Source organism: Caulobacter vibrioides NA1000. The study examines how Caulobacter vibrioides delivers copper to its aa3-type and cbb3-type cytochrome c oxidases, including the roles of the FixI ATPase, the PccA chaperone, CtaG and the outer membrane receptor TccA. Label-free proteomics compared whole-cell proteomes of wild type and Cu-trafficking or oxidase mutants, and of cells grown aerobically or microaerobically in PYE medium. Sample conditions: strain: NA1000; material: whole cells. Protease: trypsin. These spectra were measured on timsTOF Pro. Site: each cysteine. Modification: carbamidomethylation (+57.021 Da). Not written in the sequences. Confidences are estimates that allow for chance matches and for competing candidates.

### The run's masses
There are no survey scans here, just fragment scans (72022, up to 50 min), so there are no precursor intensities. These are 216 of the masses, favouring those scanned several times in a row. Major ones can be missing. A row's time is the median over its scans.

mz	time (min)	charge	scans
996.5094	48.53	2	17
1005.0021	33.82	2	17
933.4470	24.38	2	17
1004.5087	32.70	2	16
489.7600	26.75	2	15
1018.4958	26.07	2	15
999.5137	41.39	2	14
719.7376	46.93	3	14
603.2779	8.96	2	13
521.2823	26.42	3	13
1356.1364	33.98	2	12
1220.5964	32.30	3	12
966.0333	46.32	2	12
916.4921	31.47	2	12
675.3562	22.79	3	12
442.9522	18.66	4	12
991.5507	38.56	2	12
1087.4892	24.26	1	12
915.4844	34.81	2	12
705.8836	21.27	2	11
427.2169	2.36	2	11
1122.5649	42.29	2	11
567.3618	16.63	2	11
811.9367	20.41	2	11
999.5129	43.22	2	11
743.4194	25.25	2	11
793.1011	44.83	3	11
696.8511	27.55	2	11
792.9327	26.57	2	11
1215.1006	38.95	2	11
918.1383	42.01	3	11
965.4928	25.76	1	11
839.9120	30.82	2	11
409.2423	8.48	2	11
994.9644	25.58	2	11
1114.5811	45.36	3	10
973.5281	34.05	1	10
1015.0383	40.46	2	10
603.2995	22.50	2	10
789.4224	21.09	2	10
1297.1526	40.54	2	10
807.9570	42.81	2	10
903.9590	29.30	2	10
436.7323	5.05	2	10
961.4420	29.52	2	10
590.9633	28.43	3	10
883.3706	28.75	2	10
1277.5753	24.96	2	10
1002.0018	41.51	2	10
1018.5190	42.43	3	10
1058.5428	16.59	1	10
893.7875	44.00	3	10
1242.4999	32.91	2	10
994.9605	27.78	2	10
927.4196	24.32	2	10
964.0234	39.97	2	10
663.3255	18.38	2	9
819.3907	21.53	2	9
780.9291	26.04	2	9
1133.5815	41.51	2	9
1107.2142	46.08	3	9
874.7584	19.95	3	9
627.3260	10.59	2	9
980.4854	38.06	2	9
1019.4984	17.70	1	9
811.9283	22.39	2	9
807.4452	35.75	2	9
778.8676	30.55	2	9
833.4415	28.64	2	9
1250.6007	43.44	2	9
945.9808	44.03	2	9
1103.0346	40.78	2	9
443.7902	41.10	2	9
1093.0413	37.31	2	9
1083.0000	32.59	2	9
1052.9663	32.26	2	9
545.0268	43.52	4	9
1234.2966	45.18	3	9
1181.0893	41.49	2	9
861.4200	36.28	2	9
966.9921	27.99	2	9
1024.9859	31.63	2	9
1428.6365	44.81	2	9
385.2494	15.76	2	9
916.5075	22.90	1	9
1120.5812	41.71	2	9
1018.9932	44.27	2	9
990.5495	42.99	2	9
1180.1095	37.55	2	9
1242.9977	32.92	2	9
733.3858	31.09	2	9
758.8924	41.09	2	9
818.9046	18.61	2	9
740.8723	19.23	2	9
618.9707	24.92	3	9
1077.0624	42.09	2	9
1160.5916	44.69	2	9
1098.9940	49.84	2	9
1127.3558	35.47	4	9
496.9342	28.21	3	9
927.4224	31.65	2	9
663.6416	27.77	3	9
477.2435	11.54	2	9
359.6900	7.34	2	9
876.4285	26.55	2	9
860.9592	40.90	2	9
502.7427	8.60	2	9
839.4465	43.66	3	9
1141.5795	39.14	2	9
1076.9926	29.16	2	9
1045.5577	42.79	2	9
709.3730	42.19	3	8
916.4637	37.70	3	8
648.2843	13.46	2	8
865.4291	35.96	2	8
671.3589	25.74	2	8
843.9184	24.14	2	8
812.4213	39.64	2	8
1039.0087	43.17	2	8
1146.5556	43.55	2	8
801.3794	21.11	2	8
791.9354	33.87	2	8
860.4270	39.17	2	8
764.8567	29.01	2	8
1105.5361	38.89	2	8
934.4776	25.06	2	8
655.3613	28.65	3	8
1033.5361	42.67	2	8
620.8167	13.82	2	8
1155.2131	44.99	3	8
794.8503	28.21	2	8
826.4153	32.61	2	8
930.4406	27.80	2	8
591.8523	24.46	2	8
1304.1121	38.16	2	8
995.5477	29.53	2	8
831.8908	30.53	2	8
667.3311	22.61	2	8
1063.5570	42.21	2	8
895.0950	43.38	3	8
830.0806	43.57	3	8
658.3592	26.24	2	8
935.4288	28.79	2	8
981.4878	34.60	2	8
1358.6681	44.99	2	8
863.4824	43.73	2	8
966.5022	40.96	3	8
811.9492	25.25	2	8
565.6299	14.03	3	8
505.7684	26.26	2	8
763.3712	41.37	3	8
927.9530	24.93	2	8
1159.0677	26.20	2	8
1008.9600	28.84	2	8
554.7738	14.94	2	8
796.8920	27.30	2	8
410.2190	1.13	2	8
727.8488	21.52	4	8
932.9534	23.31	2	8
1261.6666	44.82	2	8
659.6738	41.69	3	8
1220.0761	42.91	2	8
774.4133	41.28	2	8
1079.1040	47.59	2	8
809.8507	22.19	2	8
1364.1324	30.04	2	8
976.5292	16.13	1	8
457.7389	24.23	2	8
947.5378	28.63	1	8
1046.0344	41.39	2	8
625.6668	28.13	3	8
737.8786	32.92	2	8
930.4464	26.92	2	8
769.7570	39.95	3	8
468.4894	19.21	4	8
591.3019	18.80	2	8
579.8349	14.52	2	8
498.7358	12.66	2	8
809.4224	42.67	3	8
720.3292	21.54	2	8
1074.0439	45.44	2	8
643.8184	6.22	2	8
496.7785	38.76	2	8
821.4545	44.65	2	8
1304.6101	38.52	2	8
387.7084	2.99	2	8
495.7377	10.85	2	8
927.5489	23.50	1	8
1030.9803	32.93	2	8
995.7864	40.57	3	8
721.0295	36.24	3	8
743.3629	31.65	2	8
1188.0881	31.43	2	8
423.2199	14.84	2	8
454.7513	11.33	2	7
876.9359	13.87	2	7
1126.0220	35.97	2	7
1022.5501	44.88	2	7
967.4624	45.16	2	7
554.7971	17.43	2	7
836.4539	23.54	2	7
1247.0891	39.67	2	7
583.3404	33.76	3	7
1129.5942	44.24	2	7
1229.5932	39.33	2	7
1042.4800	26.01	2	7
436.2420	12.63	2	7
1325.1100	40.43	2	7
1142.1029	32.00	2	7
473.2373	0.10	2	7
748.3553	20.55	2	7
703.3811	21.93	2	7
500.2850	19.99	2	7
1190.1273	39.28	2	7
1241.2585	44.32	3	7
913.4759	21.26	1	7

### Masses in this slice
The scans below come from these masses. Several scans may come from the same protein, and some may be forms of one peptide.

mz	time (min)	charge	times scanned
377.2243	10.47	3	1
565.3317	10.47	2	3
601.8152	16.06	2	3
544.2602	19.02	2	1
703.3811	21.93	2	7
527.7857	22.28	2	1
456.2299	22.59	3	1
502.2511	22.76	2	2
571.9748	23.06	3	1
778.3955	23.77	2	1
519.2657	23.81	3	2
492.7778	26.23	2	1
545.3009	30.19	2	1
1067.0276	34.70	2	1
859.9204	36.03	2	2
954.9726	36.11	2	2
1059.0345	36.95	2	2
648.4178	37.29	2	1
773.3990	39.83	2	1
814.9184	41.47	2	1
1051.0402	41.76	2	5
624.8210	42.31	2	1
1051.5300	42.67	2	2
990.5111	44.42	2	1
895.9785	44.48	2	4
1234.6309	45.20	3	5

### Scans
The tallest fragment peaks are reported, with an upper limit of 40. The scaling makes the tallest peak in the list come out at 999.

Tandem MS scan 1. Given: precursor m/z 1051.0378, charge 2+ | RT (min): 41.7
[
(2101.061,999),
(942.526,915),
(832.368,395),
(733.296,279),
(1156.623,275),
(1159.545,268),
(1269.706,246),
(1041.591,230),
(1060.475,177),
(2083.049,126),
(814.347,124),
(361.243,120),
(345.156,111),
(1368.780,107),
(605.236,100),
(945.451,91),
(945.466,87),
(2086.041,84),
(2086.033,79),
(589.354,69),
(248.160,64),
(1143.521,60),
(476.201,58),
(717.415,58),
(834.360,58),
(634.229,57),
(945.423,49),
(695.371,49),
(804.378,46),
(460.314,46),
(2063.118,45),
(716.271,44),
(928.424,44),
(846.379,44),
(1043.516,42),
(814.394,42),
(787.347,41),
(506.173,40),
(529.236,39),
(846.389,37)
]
Marked peaks:
248.160 → y2
345.156 → b3
361.243 → y3
460.314 → y4
476.201 → b4
506.173 → internal NMME
589.354 → y5
605.236 → b5
695.371 → internal PQQEVI
716.271 → b6-NH3
717.415 → y6
733.296 → b6
804.378 → a7
814.347 → b7-H2O
832.368 → b7
928.424 → b8-NH3
942.526 → y8
945.451 → b8
1041.591 → y9
1060.475 → b9
1156.623 → y10
1159.545 → b10
1269.706 → y11
1368.780 → y12
2101.061 → parent
ID: VNMMEQVLDVPQQEVITK (very strong, 99%)
Protein: Protein QmcA (CCNA_03485, A0A0H3CDE5)

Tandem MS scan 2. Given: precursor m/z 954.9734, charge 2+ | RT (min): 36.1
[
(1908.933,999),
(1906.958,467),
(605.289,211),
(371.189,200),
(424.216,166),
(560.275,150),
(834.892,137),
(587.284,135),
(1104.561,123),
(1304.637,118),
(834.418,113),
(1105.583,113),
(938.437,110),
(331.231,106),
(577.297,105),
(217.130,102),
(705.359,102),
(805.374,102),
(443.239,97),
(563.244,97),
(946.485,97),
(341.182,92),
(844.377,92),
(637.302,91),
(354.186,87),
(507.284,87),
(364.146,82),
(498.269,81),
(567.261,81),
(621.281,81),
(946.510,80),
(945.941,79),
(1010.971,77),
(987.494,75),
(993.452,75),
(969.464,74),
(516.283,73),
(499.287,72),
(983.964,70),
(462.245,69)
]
Marked peaks:
331.231 → y3
364.146 → internal YAE
371.189 → b3
424.216 → b4-H2O
577.297 → a5
587.284 → b5-H2O
605.289 → b5
705.359 → y6
805.374 → b7
844.377 → b8-H2O
1104.561 → y10
1304.637 → y12
1908.933 → parent
ID: ELQAYAEGQITNEMIAK (strong, 90%)
Protein: Uncharacterized protein (CCNA_01464, A0A0H3C7E2)

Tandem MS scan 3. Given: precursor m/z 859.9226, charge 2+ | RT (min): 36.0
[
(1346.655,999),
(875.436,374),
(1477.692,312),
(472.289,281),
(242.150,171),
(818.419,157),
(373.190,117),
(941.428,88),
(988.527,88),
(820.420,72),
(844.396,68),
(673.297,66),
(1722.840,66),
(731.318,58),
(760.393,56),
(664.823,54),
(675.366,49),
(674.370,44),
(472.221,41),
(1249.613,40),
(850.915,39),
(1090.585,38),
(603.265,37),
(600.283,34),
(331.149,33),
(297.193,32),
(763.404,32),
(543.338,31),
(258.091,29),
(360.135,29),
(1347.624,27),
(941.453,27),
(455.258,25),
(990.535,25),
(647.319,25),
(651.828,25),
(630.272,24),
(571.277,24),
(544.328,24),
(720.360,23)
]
Marked peaks:
242.150 → b3
258.091 → internal PC
373.190 → b4
455.258 → y4-NH3
472.221 → internal PCTL
472.289 → y4
630.272 → b6
664.823 → y13-H2O++
674.370 → y6
731.318 → b7
818.419 → y8
844.396 → b8
850.915 → parent-H2O++
875.436 → y9
988.527 → y10
1249.613 → y12
1346.655 → y13
1477.692 → y14
ID: AVAMPCTLGGSMAPVTR (very strong, 99%)
Protein: Tryptophan halogenase (CCNA_02899, A0A0H3CAY9)

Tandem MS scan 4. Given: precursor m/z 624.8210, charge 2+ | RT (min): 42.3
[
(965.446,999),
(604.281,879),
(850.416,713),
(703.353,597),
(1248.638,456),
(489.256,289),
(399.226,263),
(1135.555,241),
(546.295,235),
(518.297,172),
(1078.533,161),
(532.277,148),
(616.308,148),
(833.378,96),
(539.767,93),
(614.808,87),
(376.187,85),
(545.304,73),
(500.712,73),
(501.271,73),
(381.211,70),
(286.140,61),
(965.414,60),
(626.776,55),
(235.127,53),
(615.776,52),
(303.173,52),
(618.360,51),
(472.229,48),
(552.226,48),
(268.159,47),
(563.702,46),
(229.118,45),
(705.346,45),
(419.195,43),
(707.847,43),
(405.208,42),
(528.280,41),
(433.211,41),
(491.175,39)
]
Marked peaks:
229.118 → internal ID
286.140 → internal GID
303.173 → y2
376.187 → internal IDF
381.211 → b4-H2O
399.226 → b4
433.211 → internal GIDF
472.229 → y3-NH3
489.256 → y3
518.297 → a5
528.280 → b5-H2O
539.767 → y8++
546.295 → b5
604.281 → y4
616.308 → parent-NH3++
703.353 → y5
833.378 → y6-NH3
850.416 → y6
965.446 → y7
1078.533 → y8
1135.555 → y9
1248.638 → parent
ID: LGIDFVDWQR (very strong, 99%)
Protein: Tryptophan halogenase (CCNA_02899, A0A0H3CAY9)

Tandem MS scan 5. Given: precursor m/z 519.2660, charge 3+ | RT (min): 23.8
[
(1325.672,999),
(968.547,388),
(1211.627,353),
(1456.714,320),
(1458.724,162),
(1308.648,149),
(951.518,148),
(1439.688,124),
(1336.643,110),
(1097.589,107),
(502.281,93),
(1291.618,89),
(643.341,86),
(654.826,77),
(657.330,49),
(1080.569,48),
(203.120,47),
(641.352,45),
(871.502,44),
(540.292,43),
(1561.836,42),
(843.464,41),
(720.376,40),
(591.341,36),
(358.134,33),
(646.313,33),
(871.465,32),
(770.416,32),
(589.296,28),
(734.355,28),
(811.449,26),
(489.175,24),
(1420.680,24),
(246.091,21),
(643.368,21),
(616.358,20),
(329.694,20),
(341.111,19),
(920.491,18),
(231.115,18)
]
Marked peaks:
203.120 → y3++
231.115 → b2
246.091 → internal MN
329.694 → y5++
358.134 → internal NNE
489.175 → internal MNNE
502.281 → y4
540.292 → y9-H2O++
641.352 → y5-NH3
654.826 → y11-NH3++
871.502 → y7
951.518 → y8-NH3
968.547 → y8
1080.569 → y9-NH3
1097.589 → y9
1211.627 → y10
1308.648 → y11-NH3
1325.672 → y11
1439.688 → y12-NH3
1456.714 → y12
ID: VMNNEPNVRPVMR (very strong, 99%)
Protein: SalR-family ligand-binding transcriptional regulator (CCNA_02401, A0A0H3CAD0)

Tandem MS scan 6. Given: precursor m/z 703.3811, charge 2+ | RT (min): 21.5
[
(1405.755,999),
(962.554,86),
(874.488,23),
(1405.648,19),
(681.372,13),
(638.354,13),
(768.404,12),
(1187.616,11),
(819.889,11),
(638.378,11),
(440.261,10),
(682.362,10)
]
Marked peaks:
440.261 → y4
638.354 → y6
768.404 → b8
874.488 → y8-NH3
962.554 → y9
1187.616 → y12-H2O
1405.755 → parent
ID: SLGADAPRPTPPAR (weak, 60%); or another sequence or form (weak, 40%)
Protein: Protein QmcA (CCNA_03485, A0A0H3CDE5), if the peptide is right

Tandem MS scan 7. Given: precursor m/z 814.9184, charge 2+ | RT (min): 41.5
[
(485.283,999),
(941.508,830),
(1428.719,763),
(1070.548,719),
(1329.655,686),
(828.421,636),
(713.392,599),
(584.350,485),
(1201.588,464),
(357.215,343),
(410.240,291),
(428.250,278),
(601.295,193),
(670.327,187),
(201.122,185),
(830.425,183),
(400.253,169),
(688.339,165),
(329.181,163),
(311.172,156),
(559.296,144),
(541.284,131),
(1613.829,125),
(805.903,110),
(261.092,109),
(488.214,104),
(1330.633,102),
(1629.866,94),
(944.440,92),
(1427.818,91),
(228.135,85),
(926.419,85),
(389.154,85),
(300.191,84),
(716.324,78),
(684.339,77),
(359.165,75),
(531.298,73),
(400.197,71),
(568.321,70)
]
Marked peaks:
201.122 → b2
228.135 → internal VGA
261.092 → internal ME
300.191 → b3
311.172 → internal LS[Dehydrated]Q
357.215 → b4
400.253 → a5
410.240 → b5-H2O
428.250 → b5
485.283 → y4
531.298 → a6
541.284 → b6-H2O
559.296 → b6
584.350 → y5
601.295 → y10++
670.327 → b7-H2O
688.339 → b7
713.392 → y6
805.903 → parent-H2O++
828.421 → y7
941.508 → y8
1070.548 → y9
1201.588 → y10
1329.655 → y12
1428.719 → y13
ID: TVVGAMELDEVLS[Dehydrated]QR (strong, 85%); or another sequence or form (very weak, 15%)
Protein: Protein QmcA (CCNA_03485, A0A0H3CDE5)

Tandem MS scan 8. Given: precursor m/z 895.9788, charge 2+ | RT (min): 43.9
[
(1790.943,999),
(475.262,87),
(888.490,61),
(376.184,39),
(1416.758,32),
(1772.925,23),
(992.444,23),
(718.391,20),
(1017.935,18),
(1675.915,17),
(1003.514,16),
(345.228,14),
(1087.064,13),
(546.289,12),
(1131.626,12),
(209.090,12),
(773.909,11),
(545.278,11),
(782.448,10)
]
Marked peaks:
345.228 → y3
376.184 → b3
475.262 → b4
546.289 → b5
718.391 → y6
888.490 → y8
1003.514 → y9
1131.626 → y10
1675.915 → y15
1790.943 → parent
ID: DIFVANKDAVLEMLGR (very strong, 99%)
Protein: prephenate dehydrogenase (CCNA_02307, A0A0H3CA35)

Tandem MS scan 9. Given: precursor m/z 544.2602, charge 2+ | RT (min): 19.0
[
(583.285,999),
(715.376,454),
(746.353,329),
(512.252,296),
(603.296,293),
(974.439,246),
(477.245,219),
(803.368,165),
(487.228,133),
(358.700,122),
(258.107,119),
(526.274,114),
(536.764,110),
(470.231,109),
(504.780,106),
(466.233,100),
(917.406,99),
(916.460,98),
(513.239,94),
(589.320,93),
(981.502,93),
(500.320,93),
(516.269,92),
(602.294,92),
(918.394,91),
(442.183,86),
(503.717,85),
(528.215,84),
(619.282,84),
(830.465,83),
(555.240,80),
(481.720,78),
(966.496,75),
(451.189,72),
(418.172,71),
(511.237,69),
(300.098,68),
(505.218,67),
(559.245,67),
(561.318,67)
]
Marked peaks:
487.228 → b5-H2O
512.252 → y4
559.245 → b6-NH3
583.285 → y5
746.353 → y6
803.368 → y7
917.406 → y8
974.439 → y9
ID: LGNGYAYSSR (very strong, 99%)
Protein: Tryptophan halogenase (CCNA_02899, A0A0H3CAY9)

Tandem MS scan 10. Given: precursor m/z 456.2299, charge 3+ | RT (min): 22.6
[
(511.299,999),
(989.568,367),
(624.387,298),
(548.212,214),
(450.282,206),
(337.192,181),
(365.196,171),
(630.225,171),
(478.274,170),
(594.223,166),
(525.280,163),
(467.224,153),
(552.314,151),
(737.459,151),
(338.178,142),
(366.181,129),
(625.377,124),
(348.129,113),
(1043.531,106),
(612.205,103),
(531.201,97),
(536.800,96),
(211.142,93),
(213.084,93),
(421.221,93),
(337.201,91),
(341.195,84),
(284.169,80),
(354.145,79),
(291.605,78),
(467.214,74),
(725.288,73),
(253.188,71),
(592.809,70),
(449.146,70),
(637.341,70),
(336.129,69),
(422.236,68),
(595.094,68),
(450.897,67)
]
Marked peaks:
284.169 → y2
341.195 → y3
365.196 → internal GLGH
366.181 → internal DHL
467.224 → internal TDHL
511.299 → y5
536.800 → y10-H2O++
612.205 → b5-H2O
624.387 → y6
630.225 → b5
725.288 → b6-H2O
737.459 → y7
989.568 → y9
ID: EM[Oxidation]TDHLIGLGHK (very strong, 99%)
Protein: SalR-family ligand-binding transcriptional regulator (CCNA_02401, A0A0H3CAD0)

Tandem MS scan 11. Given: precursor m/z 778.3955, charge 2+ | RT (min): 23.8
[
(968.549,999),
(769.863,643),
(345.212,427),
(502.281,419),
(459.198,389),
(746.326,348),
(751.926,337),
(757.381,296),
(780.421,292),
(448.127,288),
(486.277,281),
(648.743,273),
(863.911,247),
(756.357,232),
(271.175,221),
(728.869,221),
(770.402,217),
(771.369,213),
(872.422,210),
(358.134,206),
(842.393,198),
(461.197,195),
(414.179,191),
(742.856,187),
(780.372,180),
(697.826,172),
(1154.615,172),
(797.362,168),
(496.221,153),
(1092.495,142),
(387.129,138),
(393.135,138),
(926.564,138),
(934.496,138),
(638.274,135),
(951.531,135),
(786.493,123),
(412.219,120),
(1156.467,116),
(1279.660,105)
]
Marked peaks:
358.134 → internal NNE
459.198 → b4
502.281 → y4
728.869 → y12++
951.531 → y8-NH3
968.549 → y8
ID: VMNNEPNVRPVMR (strong, 90%)
Protein: SalR-family ligand-binding transcriptional regulator (CCNA_02401, A0A0H3CAD0)

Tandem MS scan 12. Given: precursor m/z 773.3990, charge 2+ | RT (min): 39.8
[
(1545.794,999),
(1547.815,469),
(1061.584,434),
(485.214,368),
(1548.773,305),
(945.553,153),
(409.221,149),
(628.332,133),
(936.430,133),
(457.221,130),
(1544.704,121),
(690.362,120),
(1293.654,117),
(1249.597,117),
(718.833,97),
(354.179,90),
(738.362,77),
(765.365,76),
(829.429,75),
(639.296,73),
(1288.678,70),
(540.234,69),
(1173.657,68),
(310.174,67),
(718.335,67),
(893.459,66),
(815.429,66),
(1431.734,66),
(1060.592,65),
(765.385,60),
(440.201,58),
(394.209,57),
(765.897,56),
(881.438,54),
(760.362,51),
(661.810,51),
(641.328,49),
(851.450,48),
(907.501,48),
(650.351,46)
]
Marked peaks:
310.174 → y2
354.179 → b4
457.221 → a5
485.214 → b5
540.234 → y4
639.296 → y5
738.362 → y6
851.450 → y7
907.501 → b9
1061.584 → y9
1545.794 → parent
ID: PAANMPILVVDDYK (very strong, 99%)
Protein: Chemotaxis protein cheY (cheY, A0A0H3C473)

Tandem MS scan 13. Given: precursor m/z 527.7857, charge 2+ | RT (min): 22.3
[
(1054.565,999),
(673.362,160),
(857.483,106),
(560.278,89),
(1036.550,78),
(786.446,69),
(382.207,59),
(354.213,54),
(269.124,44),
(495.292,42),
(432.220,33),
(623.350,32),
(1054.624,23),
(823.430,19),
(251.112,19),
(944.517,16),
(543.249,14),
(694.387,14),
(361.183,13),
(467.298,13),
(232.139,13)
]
Marked peaks:
232.139 → y2
251.112 → b3-H2O
269.124 → b3
354.213 → a4
361.183 → y3
382.207 → b4
432.220 → y4
467.298 → a5
495.292 → b5
543.249 → y5-NH3
560.278 → y5
623.350 → b6
673.362 → y6
694.387 → b7
786.446 → y7
823.430 → b8
857.483 → y8
1054.565 → parent
ID: QS[Dehydrated]AILQAEGR (moderate, 70%); or another sequence or form (very weak, 30%)
Protein: Protein QmcA (CCNA_03485, A0A0H3CDE5), if the peptide is right

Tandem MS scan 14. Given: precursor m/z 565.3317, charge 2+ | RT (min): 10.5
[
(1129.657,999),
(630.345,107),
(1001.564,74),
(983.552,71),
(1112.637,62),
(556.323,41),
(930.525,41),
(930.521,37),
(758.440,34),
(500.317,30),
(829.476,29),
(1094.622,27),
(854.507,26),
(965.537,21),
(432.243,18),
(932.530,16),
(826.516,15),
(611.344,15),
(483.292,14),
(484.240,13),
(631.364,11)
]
Marked peaks:
432.243 → y4
483.292 → b5-NH3
484.240 → internal PTGVE
500.317 → b5
556.323 → parent-H2O++
630.345 → y6
758.440 → y7
826.516 → a9
829.476 → y8
854.507 → b9
930.525 → y9
965.537 → b10-H2O
983.552 → b10
1001.564 → y10
1129.657 → parent
ID: KATAKPTGVEK (very strong, 99%)
Protein: Small-conductance mechanosensitive channel (mcsS, A0A0H3CDV2)

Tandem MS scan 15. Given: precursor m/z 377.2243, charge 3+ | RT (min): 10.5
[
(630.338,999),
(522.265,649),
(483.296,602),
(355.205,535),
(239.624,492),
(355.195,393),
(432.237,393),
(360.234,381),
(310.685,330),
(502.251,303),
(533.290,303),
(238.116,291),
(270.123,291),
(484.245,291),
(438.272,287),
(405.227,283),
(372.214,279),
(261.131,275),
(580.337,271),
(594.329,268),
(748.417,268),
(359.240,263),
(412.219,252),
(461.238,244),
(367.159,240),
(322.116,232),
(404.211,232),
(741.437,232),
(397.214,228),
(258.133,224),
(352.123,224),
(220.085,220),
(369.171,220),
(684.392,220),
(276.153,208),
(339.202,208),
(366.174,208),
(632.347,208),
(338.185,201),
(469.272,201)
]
Marked peaks:
276.153 → y2
355.195 → b4-NH3
432.237 → y4
483.296 → b5-NH3
533.290 → y5
580.337 → b6-NH3
630.338 → y6
ID: KATAKPTGVEK (strong, 90%)
Protein: Small-conductance mechanosensitive channel (mcsS, A0A0H3CDV2)

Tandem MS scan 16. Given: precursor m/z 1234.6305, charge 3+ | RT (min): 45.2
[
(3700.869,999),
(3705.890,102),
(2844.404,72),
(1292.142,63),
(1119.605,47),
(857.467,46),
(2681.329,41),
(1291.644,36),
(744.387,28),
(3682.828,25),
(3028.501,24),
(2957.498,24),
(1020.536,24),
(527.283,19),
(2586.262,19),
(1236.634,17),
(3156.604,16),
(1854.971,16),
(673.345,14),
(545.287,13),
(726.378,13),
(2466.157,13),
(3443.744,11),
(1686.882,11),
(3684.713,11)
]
Marked peaks: none made
ID: not identified
Part of the spectrum fits: GSITSVQAIYVPADDLTDPAPATSFAHLDATTVLSR/3 at m/z 1234.29, with b8 744.387, b9 857.467, b10 1020.536, b11 1119.605, y16 1686.882, y18 1854.971, y26 2681.329, y27 2844.404, y28 2957.498, y30 3156.604, y33 3443.744

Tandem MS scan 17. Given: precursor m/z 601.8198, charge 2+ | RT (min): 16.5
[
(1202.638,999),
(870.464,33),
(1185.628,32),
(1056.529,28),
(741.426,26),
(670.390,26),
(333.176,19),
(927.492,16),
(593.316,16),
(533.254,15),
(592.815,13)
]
Marked peaks:
333.176 → y3
533.254 → y5
592.815 → parent-H2O++
593.316 → parent-H2O++ isotope
670.390 → b6
741.426 → b7
870.464 → b8
927.492 → b9
1056.529 → b10
1202.638 → parent
ID: RAVITEAEGEK (very strong, 99%)
Protein: Protein QmcA (CCNA_03485, A0A0H3CDE5)

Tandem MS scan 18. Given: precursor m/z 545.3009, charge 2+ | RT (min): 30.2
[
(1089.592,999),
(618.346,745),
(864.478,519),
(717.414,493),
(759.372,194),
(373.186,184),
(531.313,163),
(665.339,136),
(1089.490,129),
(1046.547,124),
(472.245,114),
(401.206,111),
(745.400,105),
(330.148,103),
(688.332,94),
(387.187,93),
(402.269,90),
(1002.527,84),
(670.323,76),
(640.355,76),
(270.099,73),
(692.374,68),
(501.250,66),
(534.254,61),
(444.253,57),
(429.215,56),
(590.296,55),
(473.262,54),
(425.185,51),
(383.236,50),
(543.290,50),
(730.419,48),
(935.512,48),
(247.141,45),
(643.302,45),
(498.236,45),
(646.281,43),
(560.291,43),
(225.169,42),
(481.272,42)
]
Marked peaks:
247.141 → internal FV
373.186 → b4
387.187 → internal VSEA
402.269 → y4
531.313 → y5
618.346 → y6
670.323 → b7-H2O
688.332 → b7
717.414 → y7
759.372 → b8
864.478 → y8
935.512 → y9
1089.592 → parent
ID: AT[Dehydrated]AFVSEAIAK (strong, 90%)
Protein: Protein QmcA (CCNA_03485, A0A0H3CDE5)

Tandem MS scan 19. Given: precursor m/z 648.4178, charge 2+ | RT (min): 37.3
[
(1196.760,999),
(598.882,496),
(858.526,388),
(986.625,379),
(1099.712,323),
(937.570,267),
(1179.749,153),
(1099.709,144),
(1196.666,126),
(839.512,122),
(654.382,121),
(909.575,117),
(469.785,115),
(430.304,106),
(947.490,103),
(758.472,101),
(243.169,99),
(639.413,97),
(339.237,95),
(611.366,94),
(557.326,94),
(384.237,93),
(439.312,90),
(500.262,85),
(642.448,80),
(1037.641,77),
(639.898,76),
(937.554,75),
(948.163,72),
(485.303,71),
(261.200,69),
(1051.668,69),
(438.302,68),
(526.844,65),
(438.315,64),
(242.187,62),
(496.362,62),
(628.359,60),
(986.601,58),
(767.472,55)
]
Marked peaks:
242.187 → y2-H2O
243.169 → y2-NH3
339.237 → internal PLK
384.237 → b7++
430.304 → y4
438.302 → b4
485.303 → y9-NH3++
598.882 → y11++
639.413 → parent-H2O++
639.898 → parent-NH3++
642.448 → y6
654.382 → b6
767.472 → b7
858.526 → y8
909.575 → a9
937.570 → b9
986.625 → y9
1099.709 → y10
1179.749 → y11-NH3
1196.760 → y11
ID: VPLKTDLVAVLK (very strong, 99%)
Protein: Small-conductance mechanosensitive channel (mcsS, A0A0H3CDV2)

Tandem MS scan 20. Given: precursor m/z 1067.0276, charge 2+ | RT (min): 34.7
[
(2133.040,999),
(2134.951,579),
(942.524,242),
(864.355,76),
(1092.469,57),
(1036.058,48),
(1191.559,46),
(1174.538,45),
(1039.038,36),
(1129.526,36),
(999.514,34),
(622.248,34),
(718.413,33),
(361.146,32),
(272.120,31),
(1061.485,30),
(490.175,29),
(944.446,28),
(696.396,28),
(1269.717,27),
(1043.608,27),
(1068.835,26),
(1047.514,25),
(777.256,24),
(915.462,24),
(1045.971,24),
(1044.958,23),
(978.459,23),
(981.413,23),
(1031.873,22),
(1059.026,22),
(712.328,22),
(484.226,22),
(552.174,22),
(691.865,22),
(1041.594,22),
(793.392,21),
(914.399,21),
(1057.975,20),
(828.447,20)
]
Relative to scan 1, the neutral mass is about 31.98 Da heavier. Recurring here: that scan's y8, y9 and y11. Moved by the same mass: scan 1's b7 to 864.355, b9 to 1092.469.
Marked peaks:
490.175 → b4-H2O
828.447 → y7-NH3
864.355 → b7
942.524 → y8
1041.594 → y9
1092.469 → b9
1269.717 → y11
ID: VNM[Oxidation]M[Oxidation]EQVLDVPQQEVITK (weak, 60%); or another sequence or form (weak, 40%)
Protein: Protein QmcA (CCNA_03485, A0A0H3CDE5), if the peptide is right

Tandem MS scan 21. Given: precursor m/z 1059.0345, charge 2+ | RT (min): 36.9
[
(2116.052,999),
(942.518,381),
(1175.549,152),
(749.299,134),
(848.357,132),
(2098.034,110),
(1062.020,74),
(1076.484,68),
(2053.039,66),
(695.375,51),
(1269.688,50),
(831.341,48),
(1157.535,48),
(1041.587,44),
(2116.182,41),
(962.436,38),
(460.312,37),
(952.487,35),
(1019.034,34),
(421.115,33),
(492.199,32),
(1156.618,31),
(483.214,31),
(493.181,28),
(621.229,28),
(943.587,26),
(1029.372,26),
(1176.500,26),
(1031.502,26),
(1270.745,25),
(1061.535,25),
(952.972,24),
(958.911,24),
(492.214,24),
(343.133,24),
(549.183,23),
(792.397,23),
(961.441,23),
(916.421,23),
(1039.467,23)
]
Relative to scan 1, the neutral mass is about 15.99 Da heavier. Shared peaks include scan 1's y4, y8, y9, y10 and y11. Moved by the same mass: scan 1's b4 to 492.199, b5 to 621.229, b6 to 749.299, b7 to 848.357, b8 to 961.441.
Marked peaks:
460.312 → y4
492.199 → b4
621.229 → b5
695.375 → internal PQQEVI
749.299 → b6
831.341 → b7-NH3
848.357 → b7
942.518 → y8
952.487 → y16++
961.441 → b8
1041.587 → y9
1076.484 → b9
1156.618 → y10
1157.535 → b10-H2O
1175.549 → b10
1269.688 → y11
ID: VNMM[Oxidation]EQVLDVPQQEVITK (moderate, 65%); or VNM[Oxidation]MEQVLDVPQQEVITK (very weak, 35%)
The site of the modification is ambiguous.
Protein: Protein QmcA (CCNA_03485, A0A0H3CDE5)

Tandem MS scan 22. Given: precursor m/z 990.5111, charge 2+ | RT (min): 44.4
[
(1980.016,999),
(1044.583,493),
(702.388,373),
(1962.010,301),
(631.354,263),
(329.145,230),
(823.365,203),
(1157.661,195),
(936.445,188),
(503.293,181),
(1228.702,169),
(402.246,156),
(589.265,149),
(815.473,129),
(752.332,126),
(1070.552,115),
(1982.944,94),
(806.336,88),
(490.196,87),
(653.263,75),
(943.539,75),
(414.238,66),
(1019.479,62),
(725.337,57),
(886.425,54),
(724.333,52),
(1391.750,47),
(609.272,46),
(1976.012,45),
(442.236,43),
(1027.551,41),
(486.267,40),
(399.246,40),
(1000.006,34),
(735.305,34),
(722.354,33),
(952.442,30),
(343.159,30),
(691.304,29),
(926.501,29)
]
Marked peaks:
329.145 → b3
343.159 → internal DNL
402.246 → y3
486.267 → y4-NH3
490.196 → internal DNLM[Oxidation]
503.293 → y4
589.265 → b5
631.354 → y5
702.388 → y6
724.333 → a6
735.305 → b6-NH3
752.332 → b6
806.336 → b7-NH3
815.473 → y7
823.365 → b7
926.501 → y8-NH3
936.445 → b8
943.539 → y8
1019.479 → b9-H2O
1027.551 → y9-NH3
1044.583 → y9
1157.661 → y10
1228.702 → y11
1391.750 → y12
1980.016 → parent
ID: VDNLM[Oxidation]YAITQLAQTNLR (very strong, 99%)
Protein: Protein QmcA (CCNA_03485, A0A0H3CDE5)

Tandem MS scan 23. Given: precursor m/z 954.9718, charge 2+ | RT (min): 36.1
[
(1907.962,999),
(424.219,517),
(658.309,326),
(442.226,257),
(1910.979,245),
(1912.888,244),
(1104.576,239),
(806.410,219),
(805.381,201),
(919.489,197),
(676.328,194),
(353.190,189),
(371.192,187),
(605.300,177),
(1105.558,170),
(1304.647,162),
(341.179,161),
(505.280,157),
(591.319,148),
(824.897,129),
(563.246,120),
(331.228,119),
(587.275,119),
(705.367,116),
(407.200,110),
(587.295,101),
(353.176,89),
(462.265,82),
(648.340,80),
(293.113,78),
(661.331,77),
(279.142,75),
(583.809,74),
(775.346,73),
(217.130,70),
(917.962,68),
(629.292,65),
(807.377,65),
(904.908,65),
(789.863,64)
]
The same precursor as scan 2 and at about the same time. The peaks in common include that scan's b3, b5, b7, y3, y6, y10 and y12.
Marked peaks:
331.228 → y3
353.176 → b3-H2O
371.192 → b3
424.219 → b4-H2O
442.226 → b4
462.265 → y4
587.275 → b5-H2O
591.319 → y5
605.300 → b5
658.309 → b6-H2O
676.328 → b6
705.367 → y6
805.381 → b7
806.410 → y7
824.897 → y15-H2O++
919.489 → y8
1104.576 → y10
1304.647 → y12
ID: ELQAYAEGQITNEMIAK (very strong, 99%)
Protein: Uncharacterized protein (CCNA_01464, A0A0H3C7E2)

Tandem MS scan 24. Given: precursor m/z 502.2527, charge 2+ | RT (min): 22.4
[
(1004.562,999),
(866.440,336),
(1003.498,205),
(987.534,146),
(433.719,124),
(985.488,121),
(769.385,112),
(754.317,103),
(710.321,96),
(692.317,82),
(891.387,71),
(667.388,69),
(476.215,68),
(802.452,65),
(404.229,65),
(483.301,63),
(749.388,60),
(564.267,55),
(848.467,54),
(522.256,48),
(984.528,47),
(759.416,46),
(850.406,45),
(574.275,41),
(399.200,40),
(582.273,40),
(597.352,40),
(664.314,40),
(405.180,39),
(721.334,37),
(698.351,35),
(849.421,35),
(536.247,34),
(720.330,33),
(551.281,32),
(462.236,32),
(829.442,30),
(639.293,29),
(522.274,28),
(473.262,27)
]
Marked peaks:
404.229 → y3-H2O
433.719 → y7++
476.215 → internal AFEQ
551.281 → y4
564.267 → b5-H2O
582.273 → b5
692.317 → b6-H2O
698.351 → y5
710.321 → b6
720.330 → internal PAFEQF
769.385 → y6
849.421 → y7-NH3
866.440 → y7
1003.498 → parent
ID: HPAFEQFK (very strong, 99%)
Protein: Uncharacterized protein (CCNA_01464, A0A0H3C7E2)

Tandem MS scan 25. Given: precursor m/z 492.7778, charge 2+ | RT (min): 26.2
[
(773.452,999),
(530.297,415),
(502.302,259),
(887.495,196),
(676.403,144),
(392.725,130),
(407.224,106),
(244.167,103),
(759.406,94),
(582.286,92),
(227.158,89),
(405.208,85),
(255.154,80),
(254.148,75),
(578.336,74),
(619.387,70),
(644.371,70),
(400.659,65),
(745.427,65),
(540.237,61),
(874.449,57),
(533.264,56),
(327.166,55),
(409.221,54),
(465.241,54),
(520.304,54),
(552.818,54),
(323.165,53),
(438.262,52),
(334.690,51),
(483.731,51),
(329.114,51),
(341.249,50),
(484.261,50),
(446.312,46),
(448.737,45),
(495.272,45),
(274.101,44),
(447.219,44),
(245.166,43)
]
Marked peaks:
244.167 → y2
254.148 → internal PGV
407.224 → y3
465.241 → b5
484.261 → parent-NH3++
502.302 → y4-H2O
520.304 → y4
530.297 → internal PGVLY
578.336 → b6
619.387 → y5
676.403 → y6
773.452 → y7
887.495 → y8
ID: PNPGVLYPK (very strong, 99%)
Protein: prephenate dehydrogenase (CCNA_02307, A0A0H3CA35)

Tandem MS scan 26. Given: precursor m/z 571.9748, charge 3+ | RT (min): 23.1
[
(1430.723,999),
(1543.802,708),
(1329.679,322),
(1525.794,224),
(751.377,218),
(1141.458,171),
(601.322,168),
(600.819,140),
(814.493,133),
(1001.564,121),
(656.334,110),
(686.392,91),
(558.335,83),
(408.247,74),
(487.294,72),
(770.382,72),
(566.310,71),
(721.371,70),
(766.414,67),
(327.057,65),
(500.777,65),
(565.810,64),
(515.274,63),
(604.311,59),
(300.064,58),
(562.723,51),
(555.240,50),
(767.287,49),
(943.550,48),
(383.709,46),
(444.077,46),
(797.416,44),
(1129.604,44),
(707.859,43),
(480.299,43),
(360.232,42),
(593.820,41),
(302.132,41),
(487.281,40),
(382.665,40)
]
Marked peaks:
302.132 → internal TEA
487.294 → y4
500.777 → y9++
515.274 → y14+++
558.335 → y5
566.310 → parent-NH3+++
600.819 → y11++
601.322 → y11++ isotope
656.334 → y12-H2O++
686.392 → y6
814.493 → y7
943.550 → y8
1129.604 → y10
1329.679 → y12
1430.723 → y13
1525.794 → y14-H2O
1543.802 → y14
ID: AVITEAEGEKQAQIAR (very strong, 99%)
Protein: Protein QmcA (CCNA_03485, A0A0H3CDE5)

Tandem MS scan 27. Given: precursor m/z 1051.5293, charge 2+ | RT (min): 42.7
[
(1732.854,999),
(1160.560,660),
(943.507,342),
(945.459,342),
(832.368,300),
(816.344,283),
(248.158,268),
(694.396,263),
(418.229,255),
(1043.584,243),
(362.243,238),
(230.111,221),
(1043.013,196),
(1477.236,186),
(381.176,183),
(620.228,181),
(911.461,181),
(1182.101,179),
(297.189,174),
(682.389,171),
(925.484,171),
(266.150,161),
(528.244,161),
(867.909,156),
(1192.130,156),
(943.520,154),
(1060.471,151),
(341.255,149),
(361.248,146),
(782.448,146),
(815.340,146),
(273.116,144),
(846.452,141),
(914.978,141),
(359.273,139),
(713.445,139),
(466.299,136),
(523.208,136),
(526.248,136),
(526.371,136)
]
Marked peaks:
248.158 → y2
361.248 → y3
815.340 → b7-NH3
832.368 → b7
846.452 → y7
925.484 → y8-H2O
943.507 → y8
945.459 → b8
1043.013 → parent-NH3++
1060.471 → b9
ID: VNMMEQVLDVPQ[Deamidated]QEVITK (very weak, 20%); or VNMMEQVLDVPQQ[Deamidated]EVITK (very weak, 15%); or another sequence or form (moderate, 65%)
The site of the modification is ambiguous.
Protein: Protein QmcA (CCNA_03485, A0A0H3CDE5), if the peptide is right

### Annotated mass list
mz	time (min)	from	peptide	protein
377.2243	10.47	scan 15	KATAKPTGVEK	mcsS
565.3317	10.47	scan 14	KATAKPTGVEK	mcsS
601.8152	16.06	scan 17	RAVITEAEGEK	Protein QmcA (A0A0H3CDE5)
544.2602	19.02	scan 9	LGNGYAYSSR	Tryptophan halogenase (A0A0H3CAY9)
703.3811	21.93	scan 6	SLGADAPRPTPPAR (uncertain)	Protein QmcA (A0A0H3CDE5), if the peptide is right
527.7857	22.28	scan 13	QS[Dehydrated]AILQAEGR (uncertain)	Protein QmcA (A0A0H3CDE5), if the peptide is right
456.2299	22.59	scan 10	EM[Oxidation]TDHLIGLGHK	SalR-family ligand-binding transcriptional regulator (A0A0H3CAD0)
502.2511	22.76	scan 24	HPAFEQFK	Uncharacterized protein (A0A0H3C7E2)
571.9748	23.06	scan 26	AVITEAEGEKQAQIAR	Protein QmcA (A0A0H3CDE5)
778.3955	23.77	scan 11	VMNNEPNVRPVMR	SalR-family ligand-binding transcriptional regulator (A0A0H3CAD0)
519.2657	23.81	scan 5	VMNNEPNVRPVMR	SalR-family ligand-binding transcriptional regulator (A0A0H3CAD0)
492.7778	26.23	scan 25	PNPGVLYPK	prephenate dehydrogenase (A0A0H3CA35)
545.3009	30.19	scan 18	AT[Dehydrated]AFVSEAIAK	Protein QmcA (A0A0H3CDE5)
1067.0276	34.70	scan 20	VNM[Oxidation]M[Oxidation]EQVLDVPQQEVITK (uncertain)	Protein QmcA (A0A0H3CDE5), if the peptide is right
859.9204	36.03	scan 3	AVAMPCTLGGSMAPVTR	Tryptophan halogenase (A0A0H3CAY9)
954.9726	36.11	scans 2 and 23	ELQAYAEGQITNEMIAK	Uncharacterized protein (A0A0H3C7E2)
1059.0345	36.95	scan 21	VNMM[Oxidation]EQVLDVPQQEVITK (site uncertain)	Protein QmcA (A0A0H3CDE5)
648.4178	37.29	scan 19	VPLKTDLVAVLK	mcsS
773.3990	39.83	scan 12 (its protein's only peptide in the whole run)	PAANMPILVVDDYK	cheY (rests on one peptide)
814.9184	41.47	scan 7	TVVGAMELDEVLS[Dehydrated]QR	Protein QmcA (A0A0H3CDE5)
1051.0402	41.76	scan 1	VNMMEQVLDVPQQEVITK	Protein QmcA (A0A0H3CDE5)
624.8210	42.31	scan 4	LGIDFVDWQR	Tryptophan halogenase (A0A0H3CAY9)
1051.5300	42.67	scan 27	VNMMEQVLDVPQ[Deamidated]QEVITK (only a guess)	Protein QmcA (A0A0H3CDE5), if the peptide is right
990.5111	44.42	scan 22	VDNLM[Oxidation]YAITQLAQTNLR	Protein QmcA (A0A0H3CDE5)
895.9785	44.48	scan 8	DIFVANKDAVLEMLGR	prephenate dehydrogenase (A0A0H3CA35)
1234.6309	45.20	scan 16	no label	-

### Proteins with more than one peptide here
- Scans 1, 7, 17, 18, 21, 22 and 26: 6 peptides of Protein QmcA (CCNA_03485, A0A0H3CDE5). These scans cover residues 60-77, 102-133, 184-200 and 236-246 of its 324 residues. Scans 6, 13, 20 and 27 may belong here too.
- Scans 2, 23 and 24: 2 peptides of Uncharacterized protein (CCNA_01464, A0A0H3C7E2). These scans cover residues 64-71 and 77-93 of its 105 residues.
- Scans 3, 4 and 9: 3 peptides of Tryptophan halogenase (CCNA_02899, A0A0H3CAY9). These scans cover residues 82-91, 247-263 and 281-290 of its 503 residues.
- Scans 5, 10 and 11: 2 peptides of SalR-family ligand-binding transcriptional regulator (CCNA_02401, A0A0H3CAD0). These scans cover residues 23-35 and 180-191 of its 350 residues.
- Scans 8 and 25: 2 peptides of prephenate dehydrogenase (CCNA_02307, A0A0H3CA35). These scans cover residues 2-10 and 244-259 of its 312 residues.
- Scans 14, 15 and 19: 2 peptides of Small-conductance mechanosensitive channel (mcsS, A0A0H3CDV2). These scans cover residues 205-216 and 317-327 of its 328 residues.